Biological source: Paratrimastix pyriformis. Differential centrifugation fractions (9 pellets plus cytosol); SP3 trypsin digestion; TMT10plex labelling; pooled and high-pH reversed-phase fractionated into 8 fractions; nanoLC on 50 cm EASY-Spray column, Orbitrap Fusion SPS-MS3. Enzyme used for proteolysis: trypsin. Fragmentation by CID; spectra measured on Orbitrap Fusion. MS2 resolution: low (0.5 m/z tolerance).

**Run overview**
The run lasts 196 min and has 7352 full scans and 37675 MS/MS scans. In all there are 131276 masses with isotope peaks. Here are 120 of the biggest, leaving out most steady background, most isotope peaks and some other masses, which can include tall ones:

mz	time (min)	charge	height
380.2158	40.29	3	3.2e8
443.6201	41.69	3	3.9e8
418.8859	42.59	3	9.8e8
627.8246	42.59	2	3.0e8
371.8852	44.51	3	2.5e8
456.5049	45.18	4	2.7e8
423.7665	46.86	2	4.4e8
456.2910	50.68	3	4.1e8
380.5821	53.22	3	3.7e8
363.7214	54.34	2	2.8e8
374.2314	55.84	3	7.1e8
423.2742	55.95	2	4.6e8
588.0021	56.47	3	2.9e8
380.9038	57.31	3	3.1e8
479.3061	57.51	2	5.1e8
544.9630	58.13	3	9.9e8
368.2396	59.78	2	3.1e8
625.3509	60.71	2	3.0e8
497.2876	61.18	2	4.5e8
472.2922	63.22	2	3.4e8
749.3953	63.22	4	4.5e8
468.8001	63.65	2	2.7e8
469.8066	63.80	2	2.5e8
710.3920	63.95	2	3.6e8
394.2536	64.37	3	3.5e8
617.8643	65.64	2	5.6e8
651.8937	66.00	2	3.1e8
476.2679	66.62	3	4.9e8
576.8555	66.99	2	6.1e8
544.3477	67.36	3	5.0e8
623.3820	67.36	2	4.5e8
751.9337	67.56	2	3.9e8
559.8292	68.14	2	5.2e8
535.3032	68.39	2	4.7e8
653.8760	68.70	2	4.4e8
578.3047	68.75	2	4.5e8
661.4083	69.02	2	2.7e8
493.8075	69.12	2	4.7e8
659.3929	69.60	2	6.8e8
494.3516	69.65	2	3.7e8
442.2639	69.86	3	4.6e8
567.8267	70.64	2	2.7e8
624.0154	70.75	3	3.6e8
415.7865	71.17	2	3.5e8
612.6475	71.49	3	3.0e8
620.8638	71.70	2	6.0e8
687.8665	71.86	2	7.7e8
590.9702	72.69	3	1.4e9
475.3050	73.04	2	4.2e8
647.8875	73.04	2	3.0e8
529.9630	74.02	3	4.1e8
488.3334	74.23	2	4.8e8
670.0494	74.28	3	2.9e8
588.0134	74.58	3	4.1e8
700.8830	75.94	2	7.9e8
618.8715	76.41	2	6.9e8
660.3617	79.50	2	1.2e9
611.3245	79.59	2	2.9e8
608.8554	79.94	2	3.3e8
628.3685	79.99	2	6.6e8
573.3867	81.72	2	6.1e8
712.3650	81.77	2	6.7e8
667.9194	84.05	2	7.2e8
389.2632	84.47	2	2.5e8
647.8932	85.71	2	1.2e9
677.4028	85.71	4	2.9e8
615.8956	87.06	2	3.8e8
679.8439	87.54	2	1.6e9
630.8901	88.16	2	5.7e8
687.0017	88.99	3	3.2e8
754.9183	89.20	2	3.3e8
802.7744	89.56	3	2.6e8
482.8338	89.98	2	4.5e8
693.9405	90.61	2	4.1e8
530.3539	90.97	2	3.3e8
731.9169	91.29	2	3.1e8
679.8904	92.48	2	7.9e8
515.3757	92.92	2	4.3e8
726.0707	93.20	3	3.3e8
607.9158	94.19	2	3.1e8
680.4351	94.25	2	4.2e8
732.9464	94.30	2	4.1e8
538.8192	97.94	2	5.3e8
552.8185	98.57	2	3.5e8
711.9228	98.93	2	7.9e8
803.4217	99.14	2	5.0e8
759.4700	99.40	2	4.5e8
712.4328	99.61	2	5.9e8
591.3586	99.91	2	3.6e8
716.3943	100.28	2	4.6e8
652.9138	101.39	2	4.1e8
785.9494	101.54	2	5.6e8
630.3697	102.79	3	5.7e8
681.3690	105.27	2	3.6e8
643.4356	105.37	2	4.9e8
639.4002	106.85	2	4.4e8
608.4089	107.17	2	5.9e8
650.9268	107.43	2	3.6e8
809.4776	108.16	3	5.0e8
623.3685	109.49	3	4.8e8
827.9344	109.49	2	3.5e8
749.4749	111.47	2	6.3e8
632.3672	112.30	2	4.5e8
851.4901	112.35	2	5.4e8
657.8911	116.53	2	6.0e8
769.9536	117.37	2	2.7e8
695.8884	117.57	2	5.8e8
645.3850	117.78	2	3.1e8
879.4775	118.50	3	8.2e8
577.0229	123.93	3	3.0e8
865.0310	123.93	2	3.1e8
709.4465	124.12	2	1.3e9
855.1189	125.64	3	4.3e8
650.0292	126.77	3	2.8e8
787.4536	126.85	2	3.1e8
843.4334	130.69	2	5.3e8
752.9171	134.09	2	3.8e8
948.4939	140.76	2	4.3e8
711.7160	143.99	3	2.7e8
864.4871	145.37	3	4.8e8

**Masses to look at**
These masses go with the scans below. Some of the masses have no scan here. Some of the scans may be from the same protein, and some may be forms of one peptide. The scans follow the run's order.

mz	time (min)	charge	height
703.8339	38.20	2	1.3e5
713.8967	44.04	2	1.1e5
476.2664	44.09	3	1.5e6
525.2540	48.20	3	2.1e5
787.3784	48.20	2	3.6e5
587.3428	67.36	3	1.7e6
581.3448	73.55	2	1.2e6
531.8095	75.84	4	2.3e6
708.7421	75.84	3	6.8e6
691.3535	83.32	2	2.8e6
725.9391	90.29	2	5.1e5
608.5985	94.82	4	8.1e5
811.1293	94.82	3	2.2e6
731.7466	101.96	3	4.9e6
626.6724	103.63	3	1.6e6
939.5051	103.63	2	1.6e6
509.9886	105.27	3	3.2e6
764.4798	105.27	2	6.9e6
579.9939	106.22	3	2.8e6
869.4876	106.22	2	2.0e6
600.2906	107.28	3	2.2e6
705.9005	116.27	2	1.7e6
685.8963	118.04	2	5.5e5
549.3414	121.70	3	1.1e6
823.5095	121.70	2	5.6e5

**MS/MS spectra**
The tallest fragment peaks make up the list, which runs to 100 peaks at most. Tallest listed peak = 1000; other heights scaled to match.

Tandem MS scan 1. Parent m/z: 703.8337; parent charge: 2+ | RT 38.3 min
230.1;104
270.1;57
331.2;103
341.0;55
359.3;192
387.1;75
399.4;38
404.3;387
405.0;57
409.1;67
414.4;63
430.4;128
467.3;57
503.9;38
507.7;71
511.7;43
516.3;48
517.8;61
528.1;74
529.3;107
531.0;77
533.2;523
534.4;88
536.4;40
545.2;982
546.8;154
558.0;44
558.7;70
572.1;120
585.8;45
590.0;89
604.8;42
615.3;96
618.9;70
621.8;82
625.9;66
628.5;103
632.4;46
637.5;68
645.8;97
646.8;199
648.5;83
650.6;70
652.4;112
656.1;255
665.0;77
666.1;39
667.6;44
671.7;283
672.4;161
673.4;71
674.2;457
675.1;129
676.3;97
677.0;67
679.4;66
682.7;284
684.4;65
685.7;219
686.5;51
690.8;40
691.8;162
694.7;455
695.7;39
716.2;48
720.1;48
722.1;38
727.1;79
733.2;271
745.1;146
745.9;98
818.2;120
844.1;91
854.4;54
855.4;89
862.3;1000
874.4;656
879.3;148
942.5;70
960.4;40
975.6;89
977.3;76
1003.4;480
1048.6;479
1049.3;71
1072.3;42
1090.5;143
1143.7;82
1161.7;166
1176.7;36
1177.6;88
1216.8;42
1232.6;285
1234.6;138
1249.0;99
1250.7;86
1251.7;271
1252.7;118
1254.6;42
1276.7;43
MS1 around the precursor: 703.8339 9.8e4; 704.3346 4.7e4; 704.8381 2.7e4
Peptide call: [TMT6plex]-EADEAEESAAR
Posterior probability: 99%
Protein: DNA-directed RNA polymerase subunit (PAPYR_4329, A0ABQ8UK52)
Annotation: 404.3 -> y4; 533.2 -> y5 +E; 733.2 -> y7 +AE; 862.3 -> y8 +E; 977.3 -> y9 +D; 1048.6 -> y10 +A; 359.3 -> b1 +[TMT6plex]-E; 430.4 -> b2 +A; 545.2 -> b3 +D; 674.2 -> b4 +E; 874.4 -> b6 +AE; 1003.4 -> b7 +E; 1090.5 -> b8 +S; 1161.7 -> b9 +A; 1232.6 -> b10 +A; 387.1 -> y4-17; 960.4 -> y9-17; 656.1 -> b4-18; 1072.3 -> b8-18; 331.2 -> a1; 694.7 -> precursor-18^2; 534.4 -> y5+i; 675.1 -> b4+i

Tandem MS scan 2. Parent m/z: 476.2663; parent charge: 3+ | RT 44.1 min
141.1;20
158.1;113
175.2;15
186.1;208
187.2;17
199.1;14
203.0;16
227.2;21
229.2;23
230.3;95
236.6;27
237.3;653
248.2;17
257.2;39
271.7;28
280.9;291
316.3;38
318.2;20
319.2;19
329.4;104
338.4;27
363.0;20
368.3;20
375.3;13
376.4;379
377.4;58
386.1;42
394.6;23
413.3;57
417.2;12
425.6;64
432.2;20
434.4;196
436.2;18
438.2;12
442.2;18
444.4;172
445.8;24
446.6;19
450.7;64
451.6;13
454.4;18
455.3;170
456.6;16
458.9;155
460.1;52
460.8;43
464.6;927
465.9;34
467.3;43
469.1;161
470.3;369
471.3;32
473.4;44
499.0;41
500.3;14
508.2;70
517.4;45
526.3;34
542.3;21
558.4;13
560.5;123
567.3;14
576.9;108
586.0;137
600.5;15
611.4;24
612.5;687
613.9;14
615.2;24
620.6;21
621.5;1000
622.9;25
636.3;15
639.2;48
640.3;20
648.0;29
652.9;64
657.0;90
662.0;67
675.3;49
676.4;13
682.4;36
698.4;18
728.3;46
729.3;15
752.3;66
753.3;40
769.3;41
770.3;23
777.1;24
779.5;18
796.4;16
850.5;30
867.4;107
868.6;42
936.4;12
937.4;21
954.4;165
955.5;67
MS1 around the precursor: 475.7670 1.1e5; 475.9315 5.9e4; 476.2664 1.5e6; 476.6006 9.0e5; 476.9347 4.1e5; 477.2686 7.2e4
Peptide call: NAARPELDSPK[TMT6plex]
Posterior probability: 99%
Protein: DNA-directed RNA polymerase subunit (PAPYR_4329, A0ABQ8UK52)
Annotation: 376.4 -> y1 +K[TMT6plex]; 473.4 -> y2 +P; 237.3 -> y2^2; 560.5 -> y3 +S; 280.9 -> y3^2; 675.3 -> y4 +D; 586.0 -> y8^2; 621.5 -> y9^2 +A; 657.0 -> y10^2 +A; 186.1 -> b2 +NA; 257.2 -> b3 +A; 413.3 -> b4 +R; 867.4 -> b8; 434.4 -> b8^2; 954.4 -> b9 +S; 526.3 -> b10^2 +P; 455.3 -> y2-18; 576.9 -> y8-18^2; 612.5 -> y9-18^2; 469.1 -> b9-18^2; 158.1 -> a2; 229.2 -> a3; 470.3 -> precursor-18^3; 377.4 -> y1+i; 676.4 -> y4+i; 868.6 -> b8+i; 955.5 -> b9+i

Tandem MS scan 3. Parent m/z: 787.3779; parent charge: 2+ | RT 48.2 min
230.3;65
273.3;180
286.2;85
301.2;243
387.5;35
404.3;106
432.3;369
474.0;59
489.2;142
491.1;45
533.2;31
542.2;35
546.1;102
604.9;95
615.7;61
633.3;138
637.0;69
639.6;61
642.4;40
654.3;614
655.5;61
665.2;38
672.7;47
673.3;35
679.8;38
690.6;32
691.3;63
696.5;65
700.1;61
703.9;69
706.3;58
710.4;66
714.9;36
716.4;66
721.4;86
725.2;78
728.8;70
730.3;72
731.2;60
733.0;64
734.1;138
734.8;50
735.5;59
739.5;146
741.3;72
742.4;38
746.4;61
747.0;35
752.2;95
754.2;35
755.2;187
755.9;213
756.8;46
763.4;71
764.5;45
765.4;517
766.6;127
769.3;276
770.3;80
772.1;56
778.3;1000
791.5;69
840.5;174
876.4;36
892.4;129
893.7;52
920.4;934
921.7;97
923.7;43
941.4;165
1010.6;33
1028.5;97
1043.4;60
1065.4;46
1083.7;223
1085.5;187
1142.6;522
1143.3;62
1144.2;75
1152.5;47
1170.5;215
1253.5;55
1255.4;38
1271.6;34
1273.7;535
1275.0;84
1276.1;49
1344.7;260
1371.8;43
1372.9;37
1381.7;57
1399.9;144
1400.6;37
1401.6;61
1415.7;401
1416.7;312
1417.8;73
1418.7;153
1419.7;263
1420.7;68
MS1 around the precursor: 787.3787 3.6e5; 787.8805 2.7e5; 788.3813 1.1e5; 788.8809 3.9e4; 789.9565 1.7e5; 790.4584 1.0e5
Peptide call: [TMT6plex]-AMGGSTGEYSTQR
Posterior probability: 99%
Protein: CUB domain-containing protein (PAPYR_4106, A0ABQ8UKI4)
Annotation: 491.1 -> y4; 654.3 -> y5 +Y; 840.5 -> y7 +GE; 941.4 -> y8 +T; 1028.5 -> y9 +S; 1085.5 -> y10 +G; 1142.6 -> y11 +G; 1273.7 -> y12 +M; 301.2 -> b1 +[TMT6plex]-A; 432.3 -> b2 +M; 489.2 -> b3 +G; 546.1 -> b4 +G; 633.3 -> b5 +S; 734.1 -> b6 +T; 791.5 -> b7 +G; 920.4 -> b8 +E; 1083.7 -> b9 +Y; 1170.5 -> b10 +S; 1271.6 -> b11 +T; 1399.9 -> b12 +Q; 286.2 -> y2-17; 716.4 -> b6-18; 1065.4 -> b9-18; 1152.5 -> b10-18; 1253.5 -> b11-18; 1381.7 -> b12-18; 273.3 -> a1; 763.4 -> a7; 892.4 -> a8; 404.3 -> y3 or a2; 778.3 -> precursor-18^2

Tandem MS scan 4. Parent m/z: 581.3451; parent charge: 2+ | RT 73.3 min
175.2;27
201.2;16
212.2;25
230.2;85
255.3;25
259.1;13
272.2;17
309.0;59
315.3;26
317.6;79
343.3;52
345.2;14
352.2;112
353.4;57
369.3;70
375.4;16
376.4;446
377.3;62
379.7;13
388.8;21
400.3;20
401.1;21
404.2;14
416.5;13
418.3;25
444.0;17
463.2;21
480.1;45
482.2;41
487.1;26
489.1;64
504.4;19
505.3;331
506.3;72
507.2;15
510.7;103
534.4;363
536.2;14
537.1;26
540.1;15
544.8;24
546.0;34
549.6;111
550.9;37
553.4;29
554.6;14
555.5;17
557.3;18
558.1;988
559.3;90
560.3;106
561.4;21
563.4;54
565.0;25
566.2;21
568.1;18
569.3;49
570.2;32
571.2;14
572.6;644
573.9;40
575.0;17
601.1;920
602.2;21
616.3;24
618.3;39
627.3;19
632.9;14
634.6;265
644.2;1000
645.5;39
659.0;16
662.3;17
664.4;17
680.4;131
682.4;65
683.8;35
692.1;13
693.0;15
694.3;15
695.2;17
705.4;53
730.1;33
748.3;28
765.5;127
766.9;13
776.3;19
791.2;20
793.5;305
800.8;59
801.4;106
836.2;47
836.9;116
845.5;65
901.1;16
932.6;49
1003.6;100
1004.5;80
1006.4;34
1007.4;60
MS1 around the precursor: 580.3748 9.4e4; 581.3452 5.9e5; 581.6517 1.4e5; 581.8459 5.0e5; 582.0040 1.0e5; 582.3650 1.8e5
Peptide call: [TMT6plex]-SYTVLPPR
Posterior probability: 75%
Protein: CBM20 domain-containing protein (PAPYR_3249, A0ABQ8URA9), if the peptide is right
Annotation: 175.2 -> y1 +R; 369.3 -> y3 +PP; 682.4 -> y6 +TVL; 845.5 -> y7 +Y; 680.4 -> b4; 793.5 -> b5 +L; 352.2 -> y3-17; 563.4 -> b3-18; 553.4 -> a3; 765.5 -> a5; 572.6 -> precursor-18^2

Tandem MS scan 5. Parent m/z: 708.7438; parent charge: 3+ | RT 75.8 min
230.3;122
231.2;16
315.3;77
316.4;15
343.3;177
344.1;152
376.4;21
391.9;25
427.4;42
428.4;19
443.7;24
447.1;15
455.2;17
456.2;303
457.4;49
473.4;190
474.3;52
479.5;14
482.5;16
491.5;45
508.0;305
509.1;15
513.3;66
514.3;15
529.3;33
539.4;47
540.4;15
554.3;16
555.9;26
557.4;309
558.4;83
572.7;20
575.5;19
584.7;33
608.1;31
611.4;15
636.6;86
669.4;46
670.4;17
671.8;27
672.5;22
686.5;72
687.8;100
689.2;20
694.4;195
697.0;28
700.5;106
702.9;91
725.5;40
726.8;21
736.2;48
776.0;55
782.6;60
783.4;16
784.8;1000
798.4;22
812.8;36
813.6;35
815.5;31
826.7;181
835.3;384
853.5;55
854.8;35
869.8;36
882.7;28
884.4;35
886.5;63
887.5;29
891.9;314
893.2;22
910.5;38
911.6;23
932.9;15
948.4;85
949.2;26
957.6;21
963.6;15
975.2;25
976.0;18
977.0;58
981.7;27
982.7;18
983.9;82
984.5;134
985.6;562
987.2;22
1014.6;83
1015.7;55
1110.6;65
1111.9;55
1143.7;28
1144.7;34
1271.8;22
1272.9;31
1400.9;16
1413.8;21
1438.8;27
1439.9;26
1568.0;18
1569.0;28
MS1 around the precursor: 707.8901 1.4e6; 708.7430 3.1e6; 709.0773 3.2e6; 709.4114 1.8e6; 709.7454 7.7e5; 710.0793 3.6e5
Peptide call: [TMT6plex]-LLTPAGAGAEGAAEGRPK[TMT6plex]
Posterior probability: 99%
Protein: DNA-directed RNA polymerase subunit (PAPYR_4329, A0ABQ8UK52)
Annotation: 376.4 -> y1 +K[TMT6plex]; 473.4 -> y2 +P; 686.5 -> y4 +GR; 815.5 -> y5 +E; 886.5 -> y6 +A; 443.7 -> y6^2; 957.6 -> y7 +A; 1014.6 -> y8 +G; 508.0 -> y8^2; 1143.7 -> y9 +E; 636.6 -> y11^2 +GA; 671.8 -> y12^2 +A; 700.5 -> y13^2 +G; 784.8 -> y15^2 +PA; 835.3 -> y16^2 +T; 891.9 -> y17^2 +L; 343.3 -> b1 +[TMT6plex]-L; 557.4 -> b3 +LT; 725.5 -> b5 +PA; 782.6 -> b6 +G; 853.5 -> b7 +A; 910.5 -> b8 +G; 981.7 -> b9 +A; 1110.6 -> b10 +E; 555.9 -> b10^2; 1438.8 -> b14; 826.7 -> b16^2 +GR; 669.4 -> y4-17; 798.4 -> y5-17; 539.4 -> b3-18; 529.3 -> a3; 702.9 -> precursor-18^3; 474.3 -> y2+i; 540.4 -> b3-18+i; 558.4 -> b3+i; 670.4 -> y4-17+i; 783.4 -> b6+i; 887.5 -> y6+i; 911.6 -> b8+i; 982.7 -> b9+i; 1015.7 -> y8+i; 1439.9 -> b14+i

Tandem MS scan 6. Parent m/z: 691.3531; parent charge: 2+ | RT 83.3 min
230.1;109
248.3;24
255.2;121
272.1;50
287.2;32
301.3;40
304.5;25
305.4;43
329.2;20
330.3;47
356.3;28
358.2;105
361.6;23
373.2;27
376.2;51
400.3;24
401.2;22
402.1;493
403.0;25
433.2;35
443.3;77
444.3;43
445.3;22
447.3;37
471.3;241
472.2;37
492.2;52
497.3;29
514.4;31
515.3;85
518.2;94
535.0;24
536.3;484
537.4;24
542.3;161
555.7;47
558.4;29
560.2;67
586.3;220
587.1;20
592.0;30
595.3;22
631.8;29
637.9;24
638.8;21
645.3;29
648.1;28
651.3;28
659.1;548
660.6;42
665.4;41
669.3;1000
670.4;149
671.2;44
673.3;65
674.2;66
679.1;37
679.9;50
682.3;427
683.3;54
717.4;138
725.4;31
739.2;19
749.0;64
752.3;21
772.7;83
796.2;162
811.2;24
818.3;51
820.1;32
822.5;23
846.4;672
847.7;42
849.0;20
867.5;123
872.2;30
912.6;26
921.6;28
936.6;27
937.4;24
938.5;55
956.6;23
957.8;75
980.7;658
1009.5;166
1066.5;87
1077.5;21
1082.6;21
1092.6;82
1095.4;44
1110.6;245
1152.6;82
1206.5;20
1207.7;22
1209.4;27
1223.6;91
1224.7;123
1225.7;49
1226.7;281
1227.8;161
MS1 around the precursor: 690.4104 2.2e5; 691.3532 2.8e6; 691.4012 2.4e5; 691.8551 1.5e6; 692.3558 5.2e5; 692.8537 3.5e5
Peptide call: [TMT6plex]-GDLAMEYTPR
Posterior probability: 99%
Protein: DNA-directed RNA polymerase subunit (PAPYR_4329, A0ABQ8UK52)
Annotation: 272.1 -> y2 +PR; 373.2 -> y3 +T; 536.3 -> y4 +Y; 867.5 -> y7 +AME; 980.7 -> y8 +L; 287.2 -> b1 +[TMT6plex]-G; 402.1 -> b2 +D; 515.3 -> b3 +L; 586.3 -> b4 +A; 717.4 -> b5 +M; 846.4 -> b6 +E; 1009.5 -> b7 +Y; 1110.6 -> b8 +T; 1207.7 -> b9 +P; 255.2 -> y2-17; 518.2 -> y4-18; 1077.5 -> y9-18; 497.3 -> b3-18; 1092.6 -> b8-18; 558.4 -> a4; 682.3 -> precursor-18^2; 403.0 -> b2+i; 537.4 -> y4+i

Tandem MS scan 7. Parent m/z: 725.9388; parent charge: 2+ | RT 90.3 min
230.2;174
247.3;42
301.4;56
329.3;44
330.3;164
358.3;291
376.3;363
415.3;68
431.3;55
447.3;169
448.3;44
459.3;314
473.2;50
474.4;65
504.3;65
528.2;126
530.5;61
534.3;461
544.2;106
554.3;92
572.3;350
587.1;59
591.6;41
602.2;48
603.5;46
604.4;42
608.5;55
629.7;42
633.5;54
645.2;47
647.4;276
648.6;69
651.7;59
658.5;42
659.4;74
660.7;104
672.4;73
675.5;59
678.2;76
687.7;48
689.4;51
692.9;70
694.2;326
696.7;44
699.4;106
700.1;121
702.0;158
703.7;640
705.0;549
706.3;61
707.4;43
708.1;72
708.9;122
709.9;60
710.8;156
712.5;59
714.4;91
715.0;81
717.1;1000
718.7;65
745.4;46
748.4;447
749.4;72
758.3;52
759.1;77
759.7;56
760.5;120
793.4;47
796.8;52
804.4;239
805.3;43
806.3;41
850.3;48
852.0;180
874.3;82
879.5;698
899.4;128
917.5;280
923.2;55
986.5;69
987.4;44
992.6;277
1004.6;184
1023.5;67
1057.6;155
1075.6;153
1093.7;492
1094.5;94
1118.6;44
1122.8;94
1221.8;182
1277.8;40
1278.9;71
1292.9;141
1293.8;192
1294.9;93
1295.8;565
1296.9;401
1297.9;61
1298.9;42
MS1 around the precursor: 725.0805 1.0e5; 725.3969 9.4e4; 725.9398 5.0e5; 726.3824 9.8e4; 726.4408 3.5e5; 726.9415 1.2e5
Peptide call: [TMT6plex]-QTIMTLSAK[TMT6plex]
Posterior probability: 99%
Protein: DNA-directed RNA polymerase subunit (PAPYR_4329, A0ABQ8UK52)
Annotation: 376.3 -> y1 +K[TMT6plex]; 447.3 -> y2 +A; 534.3 -> y3 +S; 647.4 -> y4 +L; 748.4 -> y5 +T; 879.5 -> y6 +M; 992.6 -> y7 +I; 1093.7 -> y8 +T; 459.3 -> b2 +[TMT6plex]-QT; 572.3 -> b3 +I; 804.4 -> b5 +MT; 917.5 -> b6 +L; 1004.6 -> b7 +S; 1075.6 -> b8 +A; 554.3 -> b3-18; 986.5 -> b7-18; 1057.6 -> b8-18; 330.3 -> a1; 431.3 -> a2; 358.3 -> b1 or y1-18; 717.1 -> precursor-18^2; 448.3 -> y2+i; 648.6 -> y4+i; 749.4 -> y5+i; 805.3 -> b5+i; 987.4 -> b7-18+i

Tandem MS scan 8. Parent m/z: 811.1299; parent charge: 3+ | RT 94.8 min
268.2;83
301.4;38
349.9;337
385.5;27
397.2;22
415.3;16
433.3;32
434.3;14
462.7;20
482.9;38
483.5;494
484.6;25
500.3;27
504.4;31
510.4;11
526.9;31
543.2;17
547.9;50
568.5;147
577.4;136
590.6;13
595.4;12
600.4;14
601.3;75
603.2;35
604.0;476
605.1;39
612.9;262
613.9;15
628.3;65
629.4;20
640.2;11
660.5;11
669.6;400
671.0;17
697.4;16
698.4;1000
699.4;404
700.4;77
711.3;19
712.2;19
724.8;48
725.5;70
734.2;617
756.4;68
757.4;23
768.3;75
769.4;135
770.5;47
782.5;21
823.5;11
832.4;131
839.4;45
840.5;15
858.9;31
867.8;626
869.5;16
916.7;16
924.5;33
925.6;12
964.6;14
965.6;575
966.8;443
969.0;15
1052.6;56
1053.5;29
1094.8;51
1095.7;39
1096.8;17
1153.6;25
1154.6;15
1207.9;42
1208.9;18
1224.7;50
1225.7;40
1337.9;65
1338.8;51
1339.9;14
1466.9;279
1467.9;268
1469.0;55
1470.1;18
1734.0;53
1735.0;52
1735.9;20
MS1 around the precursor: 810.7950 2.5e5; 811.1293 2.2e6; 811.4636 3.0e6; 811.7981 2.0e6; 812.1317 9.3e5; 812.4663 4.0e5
Peptide call: [TMT6plex]-AAQGAAGPAQTALEPVAPPAGK[TMT6plex]
Posterior probability: 99%
Protein: DNA-directed RNA polymerase subunit (PAPYR_4329, A0ABQ8UK52)
Annotation: 433.3 -> y2 +GK[TMT6plex]; 504.4 -> y3 +A; 601.3 -> y4 +P; 698.4 -> y5 +P; 349.9 -> y5^2; 769.4 -> y6 +A; 385.5 -> y6^2; 965.6 -> y8 +PV; 483.5 -> y8^2; 547.9 -> y9^2 +E; 966.8 -> y19^2; 500.3 -> b3 +[TMT6plex]-AAQ; 628.3 -> b5 +GA; 756.4 -> b7 +AG; 924.5 -> b9 +PA; 1052.6 -> b10 +Q; 1153.6 -> b11 +T; 577.4 -> b11^2; 1224.7 -> b12 +A; 612.9 -> b12^2; 1337.9 -> b13 +L; 669.6 -> b13^2; 1466.9 -> b14 +E; 734.2 -> b14^2; 782.5 -> b15^2 +P; 832.4 -> b16^2 +V; 1734.0 -> b17 +A; 867.8 -> b17^2; 568.5 -> b11-18^2; 604.0 -> b12-18^2; 629.4 -> b5+i; 757.4 -> b7+i; 770.5 -> y6+i; 925.6 -> b9+i; 1053.5 -> b10+i; 1154.6 -> b11+i; 1225.7 -> b12+i; 1338.8 -> b13+i; 1467.9 -> b14+i; 1735.0 -> b17+i

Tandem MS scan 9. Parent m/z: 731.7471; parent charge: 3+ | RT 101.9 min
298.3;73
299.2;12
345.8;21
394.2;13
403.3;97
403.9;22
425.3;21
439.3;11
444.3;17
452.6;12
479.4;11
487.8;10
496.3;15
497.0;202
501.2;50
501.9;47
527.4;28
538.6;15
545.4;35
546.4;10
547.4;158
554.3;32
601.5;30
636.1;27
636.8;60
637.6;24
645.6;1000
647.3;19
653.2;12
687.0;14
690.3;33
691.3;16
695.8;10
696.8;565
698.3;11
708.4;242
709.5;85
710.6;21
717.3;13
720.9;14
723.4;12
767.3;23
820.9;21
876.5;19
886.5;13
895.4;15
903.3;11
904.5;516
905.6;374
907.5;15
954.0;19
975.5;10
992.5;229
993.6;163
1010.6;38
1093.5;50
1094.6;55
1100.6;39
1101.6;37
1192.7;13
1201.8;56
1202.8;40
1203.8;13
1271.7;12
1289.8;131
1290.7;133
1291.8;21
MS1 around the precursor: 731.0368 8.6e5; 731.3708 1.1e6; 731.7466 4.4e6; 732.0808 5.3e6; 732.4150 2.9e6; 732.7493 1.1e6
Peptide call: [TMT6plex]-TLTYPVPVTPQNVEHLR
Posterior probability: 99%
Protein: DNA-directed RNA polymerase subunit (PAPYR_4329, A0ABQ8UK52)
Annotation: 425.3 -> y3 +HLR; 554.3 -> y4 +E; 767.3 -> y6 +NV; 992.5 -> y8 +PQ; 497.0 -> y8^2; 1093.5 -> y9 +T; 547.4 -> y9^2; 1289.8 -> y11 +PV; 645.6 -> y11^2; 545.4 -> b3 +[TMT6plex]-TLT; 708.4 -> b4 +Y; 403.3 -> b5^2 +P; 904.5 -> b6 +V; 1100.6 -> b8 +PV; 1201.8 -> b9 +T; 601.5 -> b9^2; 527.4 -> b3-18; 690.3 -> b4-18; 546.4 -> b3+i; 691.3 -> b4-18+i; 709.5 -> b4+i; 905.6 -> b6+i; 993.6 -> y8+i; 1202.8 -> b9+i; 1290.7 -> y11+i

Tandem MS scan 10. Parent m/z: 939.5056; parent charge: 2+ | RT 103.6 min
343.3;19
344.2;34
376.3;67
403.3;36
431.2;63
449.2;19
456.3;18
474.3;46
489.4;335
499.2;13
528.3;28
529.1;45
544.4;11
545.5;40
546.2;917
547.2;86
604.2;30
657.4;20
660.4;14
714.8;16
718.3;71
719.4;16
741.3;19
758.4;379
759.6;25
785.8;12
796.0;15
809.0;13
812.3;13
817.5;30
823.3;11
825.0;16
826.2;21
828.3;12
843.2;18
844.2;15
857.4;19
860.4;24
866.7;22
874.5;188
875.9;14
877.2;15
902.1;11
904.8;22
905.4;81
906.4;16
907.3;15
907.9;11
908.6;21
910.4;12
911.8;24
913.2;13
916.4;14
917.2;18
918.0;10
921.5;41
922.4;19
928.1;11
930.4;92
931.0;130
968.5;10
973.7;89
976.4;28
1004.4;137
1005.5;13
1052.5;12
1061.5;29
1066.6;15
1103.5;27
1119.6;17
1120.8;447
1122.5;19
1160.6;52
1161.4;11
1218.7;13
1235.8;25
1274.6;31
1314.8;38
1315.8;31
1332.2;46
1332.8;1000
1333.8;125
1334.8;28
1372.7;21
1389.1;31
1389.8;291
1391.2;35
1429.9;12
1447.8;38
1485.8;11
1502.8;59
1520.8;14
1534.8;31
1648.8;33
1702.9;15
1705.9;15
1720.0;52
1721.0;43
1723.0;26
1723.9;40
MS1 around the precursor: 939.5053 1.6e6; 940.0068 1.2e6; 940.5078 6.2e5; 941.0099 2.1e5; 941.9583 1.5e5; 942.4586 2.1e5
Peptide call: [TMT6plex]-NSDPDFVGVNDLK[TMT6plex]
Posterior probability: 99%
Protein: CBM20 domain-containing protein (PAPYR_3249, A0ABQ8URA9)
Annotation: 376.3 -> y1 +K[TMT6plex]; 489.4 -> y2 +L; 718.3 -> y4 +ND; 817.5 -> y5 +V; 874.5 -> y6 +G; 973.7 -> y7 +V; 1120.8 -> y8 +F; 1235.8 -> y9 +D; 1332.8 -> y10 +P; 1447.8 -> y11 +D; 1534.8 -> y12 +S; 344.2 -> b1 +[TMT6plex]-N; 431.2 -> b2 +S; 546.2 -> b3 +D; 758.4 -> b5 +PD; 905.4 -> b6 +F; 1004.4 -> b7 +V; 1061.5 -> b8 +G; 1160.6 -> b9 +V; 1274.6 -> b10 +N; 1389.8 -> b11 +D; 1502.8 -> b12 +L; 1314.8 -> y10-18; 528.3 -> b3-18; 529.1 -> b3-17; 1372.7 -> b11-17; 403.3 -> a2; 976.4 -> a7; 930.4 -> precursor-18^2; 547.2 -> b3+i; 719.4 -> y4+i; 906.4 -> b6+i; 1005.5 -> b7+i; 1315.8 -> y10-18+i; 1333.8 -> y10+i

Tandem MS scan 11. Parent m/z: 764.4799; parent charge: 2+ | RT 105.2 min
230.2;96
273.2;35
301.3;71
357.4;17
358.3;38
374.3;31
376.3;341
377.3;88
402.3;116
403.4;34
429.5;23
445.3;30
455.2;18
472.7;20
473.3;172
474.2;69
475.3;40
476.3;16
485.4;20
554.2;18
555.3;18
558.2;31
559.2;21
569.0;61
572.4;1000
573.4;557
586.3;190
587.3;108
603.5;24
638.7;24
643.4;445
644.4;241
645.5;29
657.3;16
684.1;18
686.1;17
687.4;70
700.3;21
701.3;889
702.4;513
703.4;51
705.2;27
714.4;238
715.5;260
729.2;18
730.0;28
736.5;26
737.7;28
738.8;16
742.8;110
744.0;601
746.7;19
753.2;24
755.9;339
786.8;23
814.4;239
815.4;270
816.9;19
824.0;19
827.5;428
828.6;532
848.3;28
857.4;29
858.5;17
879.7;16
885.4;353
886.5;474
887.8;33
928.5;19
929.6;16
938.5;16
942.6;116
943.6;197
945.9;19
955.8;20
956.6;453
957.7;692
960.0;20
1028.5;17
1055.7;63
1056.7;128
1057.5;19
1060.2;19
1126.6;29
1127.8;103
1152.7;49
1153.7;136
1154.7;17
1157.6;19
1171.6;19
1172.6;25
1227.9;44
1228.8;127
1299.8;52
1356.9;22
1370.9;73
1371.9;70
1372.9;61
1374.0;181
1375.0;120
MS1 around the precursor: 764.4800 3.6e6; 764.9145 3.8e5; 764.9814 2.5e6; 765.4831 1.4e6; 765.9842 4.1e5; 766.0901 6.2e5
Peptide call: [TMT6plex]-ATALDLAAPVK[TMT6plex]
Posterior probability: 99%
Protein: DNA-directed RNA polymerase subunit (PAPYR_4329, A0ABQ8UK52)
Annotation: 376.3 -> y1 +K[TMT6plex]; 475.3 -> y2 +V; 572.4 -> y3 +P; 643.4 -> y4 +A; 714.4 -> y5 +A; 827.5 -> y6 +L; 942.6 -> y7 +D; 1055.7 -> y8 +L; 1126.6 -> y9 +A; 1227.9 -> y10 +T; 301.3 -> b1 +[TMT6plex]-A; 402.3 -> b2 +T; 473.3 -> b3 +A; 586.3 -> b4 +L; 701.3 -> b5 +D; 814.4 -> b6 +L; 885.4 -> b7 +A; 956.6 -> b8 +A; 1152.7 -> b10 +PV; 938.5 -> b8-18; 273.2 -> a1; 374.3 -> a2; 445.3 -> a3; 755.9 -> precursor-18^2; 377.3 -> y1+i; 403.4 -> b2+i; 474.2 -> b3+i; 476.3 -> y2+i; 644.4 -> y4+i; 702.4 -> b5+i

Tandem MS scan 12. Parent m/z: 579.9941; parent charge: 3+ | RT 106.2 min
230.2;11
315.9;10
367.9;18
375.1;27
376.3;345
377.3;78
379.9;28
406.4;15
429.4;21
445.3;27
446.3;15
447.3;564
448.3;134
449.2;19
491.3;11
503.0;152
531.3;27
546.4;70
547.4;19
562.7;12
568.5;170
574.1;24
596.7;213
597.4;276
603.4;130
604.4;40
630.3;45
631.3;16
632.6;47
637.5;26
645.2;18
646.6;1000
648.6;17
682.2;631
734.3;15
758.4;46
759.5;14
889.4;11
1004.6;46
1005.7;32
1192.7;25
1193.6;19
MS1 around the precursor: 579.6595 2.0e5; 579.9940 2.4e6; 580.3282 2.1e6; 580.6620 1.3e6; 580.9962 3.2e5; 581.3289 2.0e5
Peptide call: [TMT6plex]-STLVQMDMGVAK[TMT6plex]
Posterior probability: 99%
Protein: DNA-directed RNA polymerase subunit (PAPYR_4329, A0ABQ8UK52)
Annotation: 376.3 -> y1 +K[TMT6plex]; 447.3 -> y2 +A; 546.4 -> y3 +V; 603.4 -> y4 +G; 531.3 -> b3 +[TMT6plex]-STL; 630.3 -> b4 +V; 758.4 -> b5 +Q; 379.9 -> b5^2; 445.3 -> b6^2 +M; 1004.6 -> b7 +D; 503.0 -> b7^2; 568.5 -> b8^2 +M; 1192.7 -> b9 +G; 596.7 -> b9^2; 646.6 -> b10^2 +V; 682.2 -> b11^2 +A; 429.4 -> y2-18; 637.5 -> b10-18^2; 574.1 -> precursor-18^3; 377.3 -> y1+i; 448.3 -> y2+i; 547.4 -> y3+i; 631.3 -> b4+i; 759.5 -> b5+i; 1005.7 -> b7+i; 1193.6 -> b9+i

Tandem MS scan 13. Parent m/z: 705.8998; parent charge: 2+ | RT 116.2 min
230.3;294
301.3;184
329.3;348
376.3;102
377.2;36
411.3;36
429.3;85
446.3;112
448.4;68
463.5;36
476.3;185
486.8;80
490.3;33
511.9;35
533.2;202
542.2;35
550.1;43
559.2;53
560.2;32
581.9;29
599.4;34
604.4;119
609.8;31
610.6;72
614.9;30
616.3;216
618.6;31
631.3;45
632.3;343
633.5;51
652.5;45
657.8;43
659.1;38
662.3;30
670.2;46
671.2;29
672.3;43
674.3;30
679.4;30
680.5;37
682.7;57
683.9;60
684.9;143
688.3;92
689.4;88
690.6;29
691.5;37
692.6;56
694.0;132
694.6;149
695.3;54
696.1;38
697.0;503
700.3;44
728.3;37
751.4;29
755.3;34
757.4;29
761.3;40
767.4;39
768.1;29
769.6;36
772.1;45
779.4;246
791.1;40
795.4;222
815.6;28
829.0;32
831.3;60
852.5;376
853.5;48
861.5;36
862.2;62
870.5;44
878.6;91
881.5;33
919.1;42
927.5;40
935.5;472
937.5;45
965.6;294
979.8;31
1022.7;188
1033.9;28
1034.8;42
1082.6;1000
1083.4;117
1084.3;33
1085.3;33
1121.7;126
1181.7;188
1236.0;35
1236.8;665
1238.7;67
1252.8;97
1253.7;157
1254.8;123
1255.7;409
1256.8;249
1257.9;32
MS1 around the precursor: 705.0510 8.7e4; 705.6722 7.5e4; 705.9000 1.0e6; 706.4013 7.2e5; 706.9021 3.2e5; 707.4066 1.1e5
Peptide call: [TMT6plex]-VFGVYGIGVDR
Posterior probability: 99%
Protein: DNA-directed RNA polymerase subunit (PAPYR_4329, A0ABQ8UK52)
Annotation: 446.3 -> y4; 616.3 -> y6 +GI; 779.4 -> y7 +Y; 878.6 -> y8 +V; 935.5 -> y9 +G; 1082.6 -> y10 +F; 329.3 -> b1 +[TMT6plex]-V; 476.3 -> b2 +F; 533.2 -> b3 +G; 632.3 -> b4 +V; 795.4 -> b5 +Y; 852.5 -> b6 +G; 965.6 -> b7 +I; 1022.7 -> b8 +G; 1121.7 -> b9 +V; 1236.8 -> b10 +D; 429.3 -> y4-17; 599.4 -> y6-17; 761.3 -> y7-18; 861.5 -> y8-17; 301.3 -> a1; 448.4 -> a2; 604.4 -> a4; 697.0 -> precursor-18^2; 633.5 -> b4+i; 853.5 -> b6+i; 1083.4 -> y10+i

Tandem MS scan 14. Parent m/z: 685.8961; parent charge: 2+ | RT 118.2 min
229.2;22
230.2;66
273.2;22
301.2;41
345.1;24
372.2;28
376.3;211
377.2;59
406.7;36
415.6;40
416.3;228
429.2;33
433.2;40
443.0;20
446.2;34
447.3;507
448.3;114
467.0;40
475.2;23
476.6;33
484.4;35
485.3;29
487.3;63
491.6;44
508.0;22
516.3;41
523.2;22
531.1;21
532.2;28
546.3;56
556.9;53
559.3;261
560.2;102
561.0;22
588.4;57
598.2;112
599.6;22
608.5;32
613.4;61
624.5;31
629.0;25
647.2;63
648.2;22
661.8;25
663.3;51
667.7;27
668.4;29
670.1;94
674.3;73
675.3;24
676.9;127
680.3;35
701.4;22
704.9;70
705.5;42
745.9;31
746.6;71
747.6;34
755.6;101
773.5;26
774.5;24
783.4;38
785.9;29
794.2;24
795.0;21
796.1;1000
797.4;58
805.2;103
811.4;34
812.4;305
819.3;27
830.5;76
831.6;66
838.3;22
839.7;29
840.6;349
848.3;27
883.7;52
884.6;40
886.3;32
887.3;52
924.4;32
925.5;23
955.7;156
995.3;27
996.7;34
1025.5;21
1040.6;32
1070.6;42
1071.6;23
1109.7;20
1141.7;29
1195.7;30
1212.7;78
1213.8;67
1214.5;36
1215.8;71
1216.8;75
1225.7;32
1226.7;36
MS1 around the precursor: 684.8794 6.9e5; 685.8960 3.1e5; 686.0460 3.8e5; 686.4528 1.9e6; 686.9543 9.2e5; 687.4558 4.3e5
Peptide call: [TMT6plex]-ADAPLDALLSR
Posterior probability: 98%
Protein: UvrD-like helicase ATP-binding domain-containing protein (PAPYR_3651, A0ABQ8UM44)
Annotation: 559.3 -> y5; 674.3 -> y6 +D; 955.7 -> y9 +APL; 1070.6 -> y10 +D; 301.2 -> b1 +[TMT6plex]-A; 416.3 -> b2 +D; 487.3 -> b3 +A; 812.4 -> b6 +PLD; 996.7 -> b8 +AL; 1109.7 -> b9 +L; 273.2 -> a1; 676.9 -> precursor-18^2; 560.2 -> y5+i; 675.3 -> y6+i; 1071.6 -> y10+i

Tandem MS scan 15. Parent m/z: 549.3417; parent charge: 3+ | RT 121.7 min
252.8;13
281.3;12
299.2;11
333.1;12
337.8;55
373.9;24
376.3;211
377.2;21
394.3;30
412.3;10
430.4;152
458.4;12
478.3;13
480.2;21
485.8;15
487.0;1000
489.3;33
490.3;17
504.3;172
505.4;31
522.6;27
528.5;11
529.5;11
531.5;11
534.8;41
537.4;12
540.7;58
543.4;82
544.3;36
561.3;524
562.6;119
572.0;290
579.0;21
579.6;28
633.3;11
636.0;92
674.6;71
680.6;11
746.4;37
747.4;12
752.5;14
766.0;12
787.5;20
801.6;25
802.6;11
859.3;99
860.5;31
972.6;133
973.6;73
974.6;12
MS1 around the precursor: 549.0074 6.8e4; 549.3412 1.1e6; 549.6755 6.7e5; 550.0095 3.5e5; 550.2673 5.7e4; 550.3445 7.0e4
Peptide call: [TMT6plex]-MGQSLLLLGQK[TMT6plex]
Posterior probability: 99%
Protein: CBM20 domain-containing protein (PAPYR_3249, A0ABQ8URA9)
Annotation: 376.3 -> y1 +K[TMT6plex]; 504.3 -> y2 +Q; 561.3 -> y3 +G; 337.8 -> y4^2 +L; 394.3 -> y5^2 +L; 746.4 -> b5; 373.9 -> b5^2; 430.4 -> b6^2 +L; 972.6 -> b7 +L; 487.0 -> b7^2; 572.0 -> b9^2 +LG; 636.0 -> b10^2 +Q; 377.2 -> y1+i; 505.4 -> y2+i; 747.4 -> b5+i; 973.6 -> b7+i

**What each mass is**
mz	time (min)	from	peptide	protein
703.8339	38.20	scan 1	[TMT6plex]-EADEAEESAAR	DNA-directed RNA polymerase subunit (A0ABQ8UK52)
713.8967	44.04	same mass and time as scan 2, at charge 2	NAARPELDSPK[TMT6plex]	DNA-directed RNA polymerase subunit (A0ABQ8UK52)
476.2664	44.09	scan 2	NAARPELDSPK[TMT6plex]	DNA-directed RNA polymerase subunit (A0ABQ8UK52)
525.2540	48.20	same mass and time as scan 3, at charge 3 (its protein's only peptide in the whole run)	[TMT6plex]-AMGGSTGEYSTQR	CUB domain-containing protein (A0ABQ8UKI4) (rests on one peptide)
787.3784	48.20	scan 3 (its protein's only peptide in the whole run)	[TMT6plex]-AMGGSTGEYSTQR	CUB domain-containing protein (A0ABQ8UKI4) (rests on one peptide)
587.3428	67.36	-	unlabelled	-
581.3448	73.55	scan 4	[TMT6plex]-SYTVLPPR (uncertain)	CBM20 domain-containing protein (A0ABQ8URA9), if the peptide is right
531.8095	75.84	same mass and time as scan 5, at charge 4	[TMT6plex]-LLTPAGAGAEGAAEGRPK[TMT6plex]	DNA-directed RNA polymerase subunit (A0ABQ8UK52)
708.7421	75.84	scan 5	[TMT6plex]-LLTPAGAGAEGAAEGRPK[TMT6plex]	DNA-directed RNA polymerase subunit (A0ABQ8UK52)
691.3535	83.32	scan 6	[TMT6plex]-GDLAMEYTPR	DNA-directed RNA polymerase subunit (A0ABQ8UK52)
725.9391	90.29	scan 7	[TMT6plex]-QTIMTLSAK[TMT6plex]	DNA-directed RNA polymerase subunit (A0ABQ8UK52)
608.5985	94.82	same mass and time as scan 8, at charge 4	[TMT6plex]-AAQGAAGPAQTALEPVAPPAGK[TMT6plex]	DNA-directed RNA polymerase subunit (A0ABQ8UK52)
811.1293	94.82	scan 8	[TMT6plex]-AAQGAAGPAQTALEPVAPPAGK[TMT6plex]	DNA-directed RNA polymerase subunit (A0ABQ8UK52)
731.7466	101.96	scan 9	[TMT6plex]-TLTYPVPVTPQNVEHLR	DNA-directed RNA polymerase subunit (A0ABQ8UK52)
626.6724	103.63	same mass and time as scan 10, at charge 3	[TMT6plex]-NSDPDFVGVNDLK[TMT6plex]	CBM20 domain-containing protein (A0ABQ8URA9)
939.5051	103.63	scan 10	[TMT6plex]-NSDPDFVGVNDLK[TMT6plex]	CBM20 domain-containing protein (A0ABQ8URA9)
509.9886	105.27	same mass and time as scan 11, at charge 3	[TMT6plex]-ATALDLAAPVK[TMT6plex]	DNA-directed RNA polymerase subunit (A0ABQ8UK52)
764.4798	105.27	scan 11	[TMT6plex]-ATALDLAAPVK[TMT6plex]	DNA-directed RNA polymerase subunit (A0ABQ8UK52)
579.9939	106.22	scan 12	[TMT6plex]-STLVQMDMGVAK[TMT6plex]	DNA-directed RNA polymerase subunit (A0ABQ8UK52)
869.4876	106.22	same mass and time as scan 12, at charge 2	[TMT6plex]-STLVQMDMGVAK[TMT6plex]	DNA-directed RNA polymerase subunit (A0ABQ8UK52)
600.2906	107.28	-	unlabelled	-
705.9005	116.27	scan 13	[TMT6plex]-VFGVYGIGVDR	DNA-directed RNA polymerase subunit (A0ABQ8UK52)
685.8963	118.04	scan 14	[TMT6plex]-ADAPLDALLSR	UvrD-like helicase ATP-binding domain-containing protein (A0ABQ8UM44)
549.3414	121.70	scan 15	[TMT6plex]-MGQSLLLLGQK[TMT6plex]	CBM20 domain-containing protein (A0ABQ8URA9)
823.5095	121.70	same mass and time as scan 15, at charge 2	[TMT6plex]-MGQSLLLLGQK[TMT6plex]	CBM20 domain-containing protein (A0ABQ8URA9)

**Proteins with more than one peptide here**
- Scans 1, 2, 5, 6, 7, 8, 9, 11, 12 and 13: 10 peptides of DNA-directed RNA polymerase subunit (PAPYR_4329, A0ABQ8UK52). These scans cover residues 181-190, 461-469, 473-494, 596-612, 653-670, 1189-1199, 1242-1252, 1445-1456, 1484-1494 and 1776-1786 of its 1959 residues.
- Scans 10 and 15: 2 peptides of CBM20 domain-containing protein (PAPYR_3249, A0ABQ8URA9). These scans cover residues 201-213 and 306-316 of its 355 residues. Scan 4 may belong here too.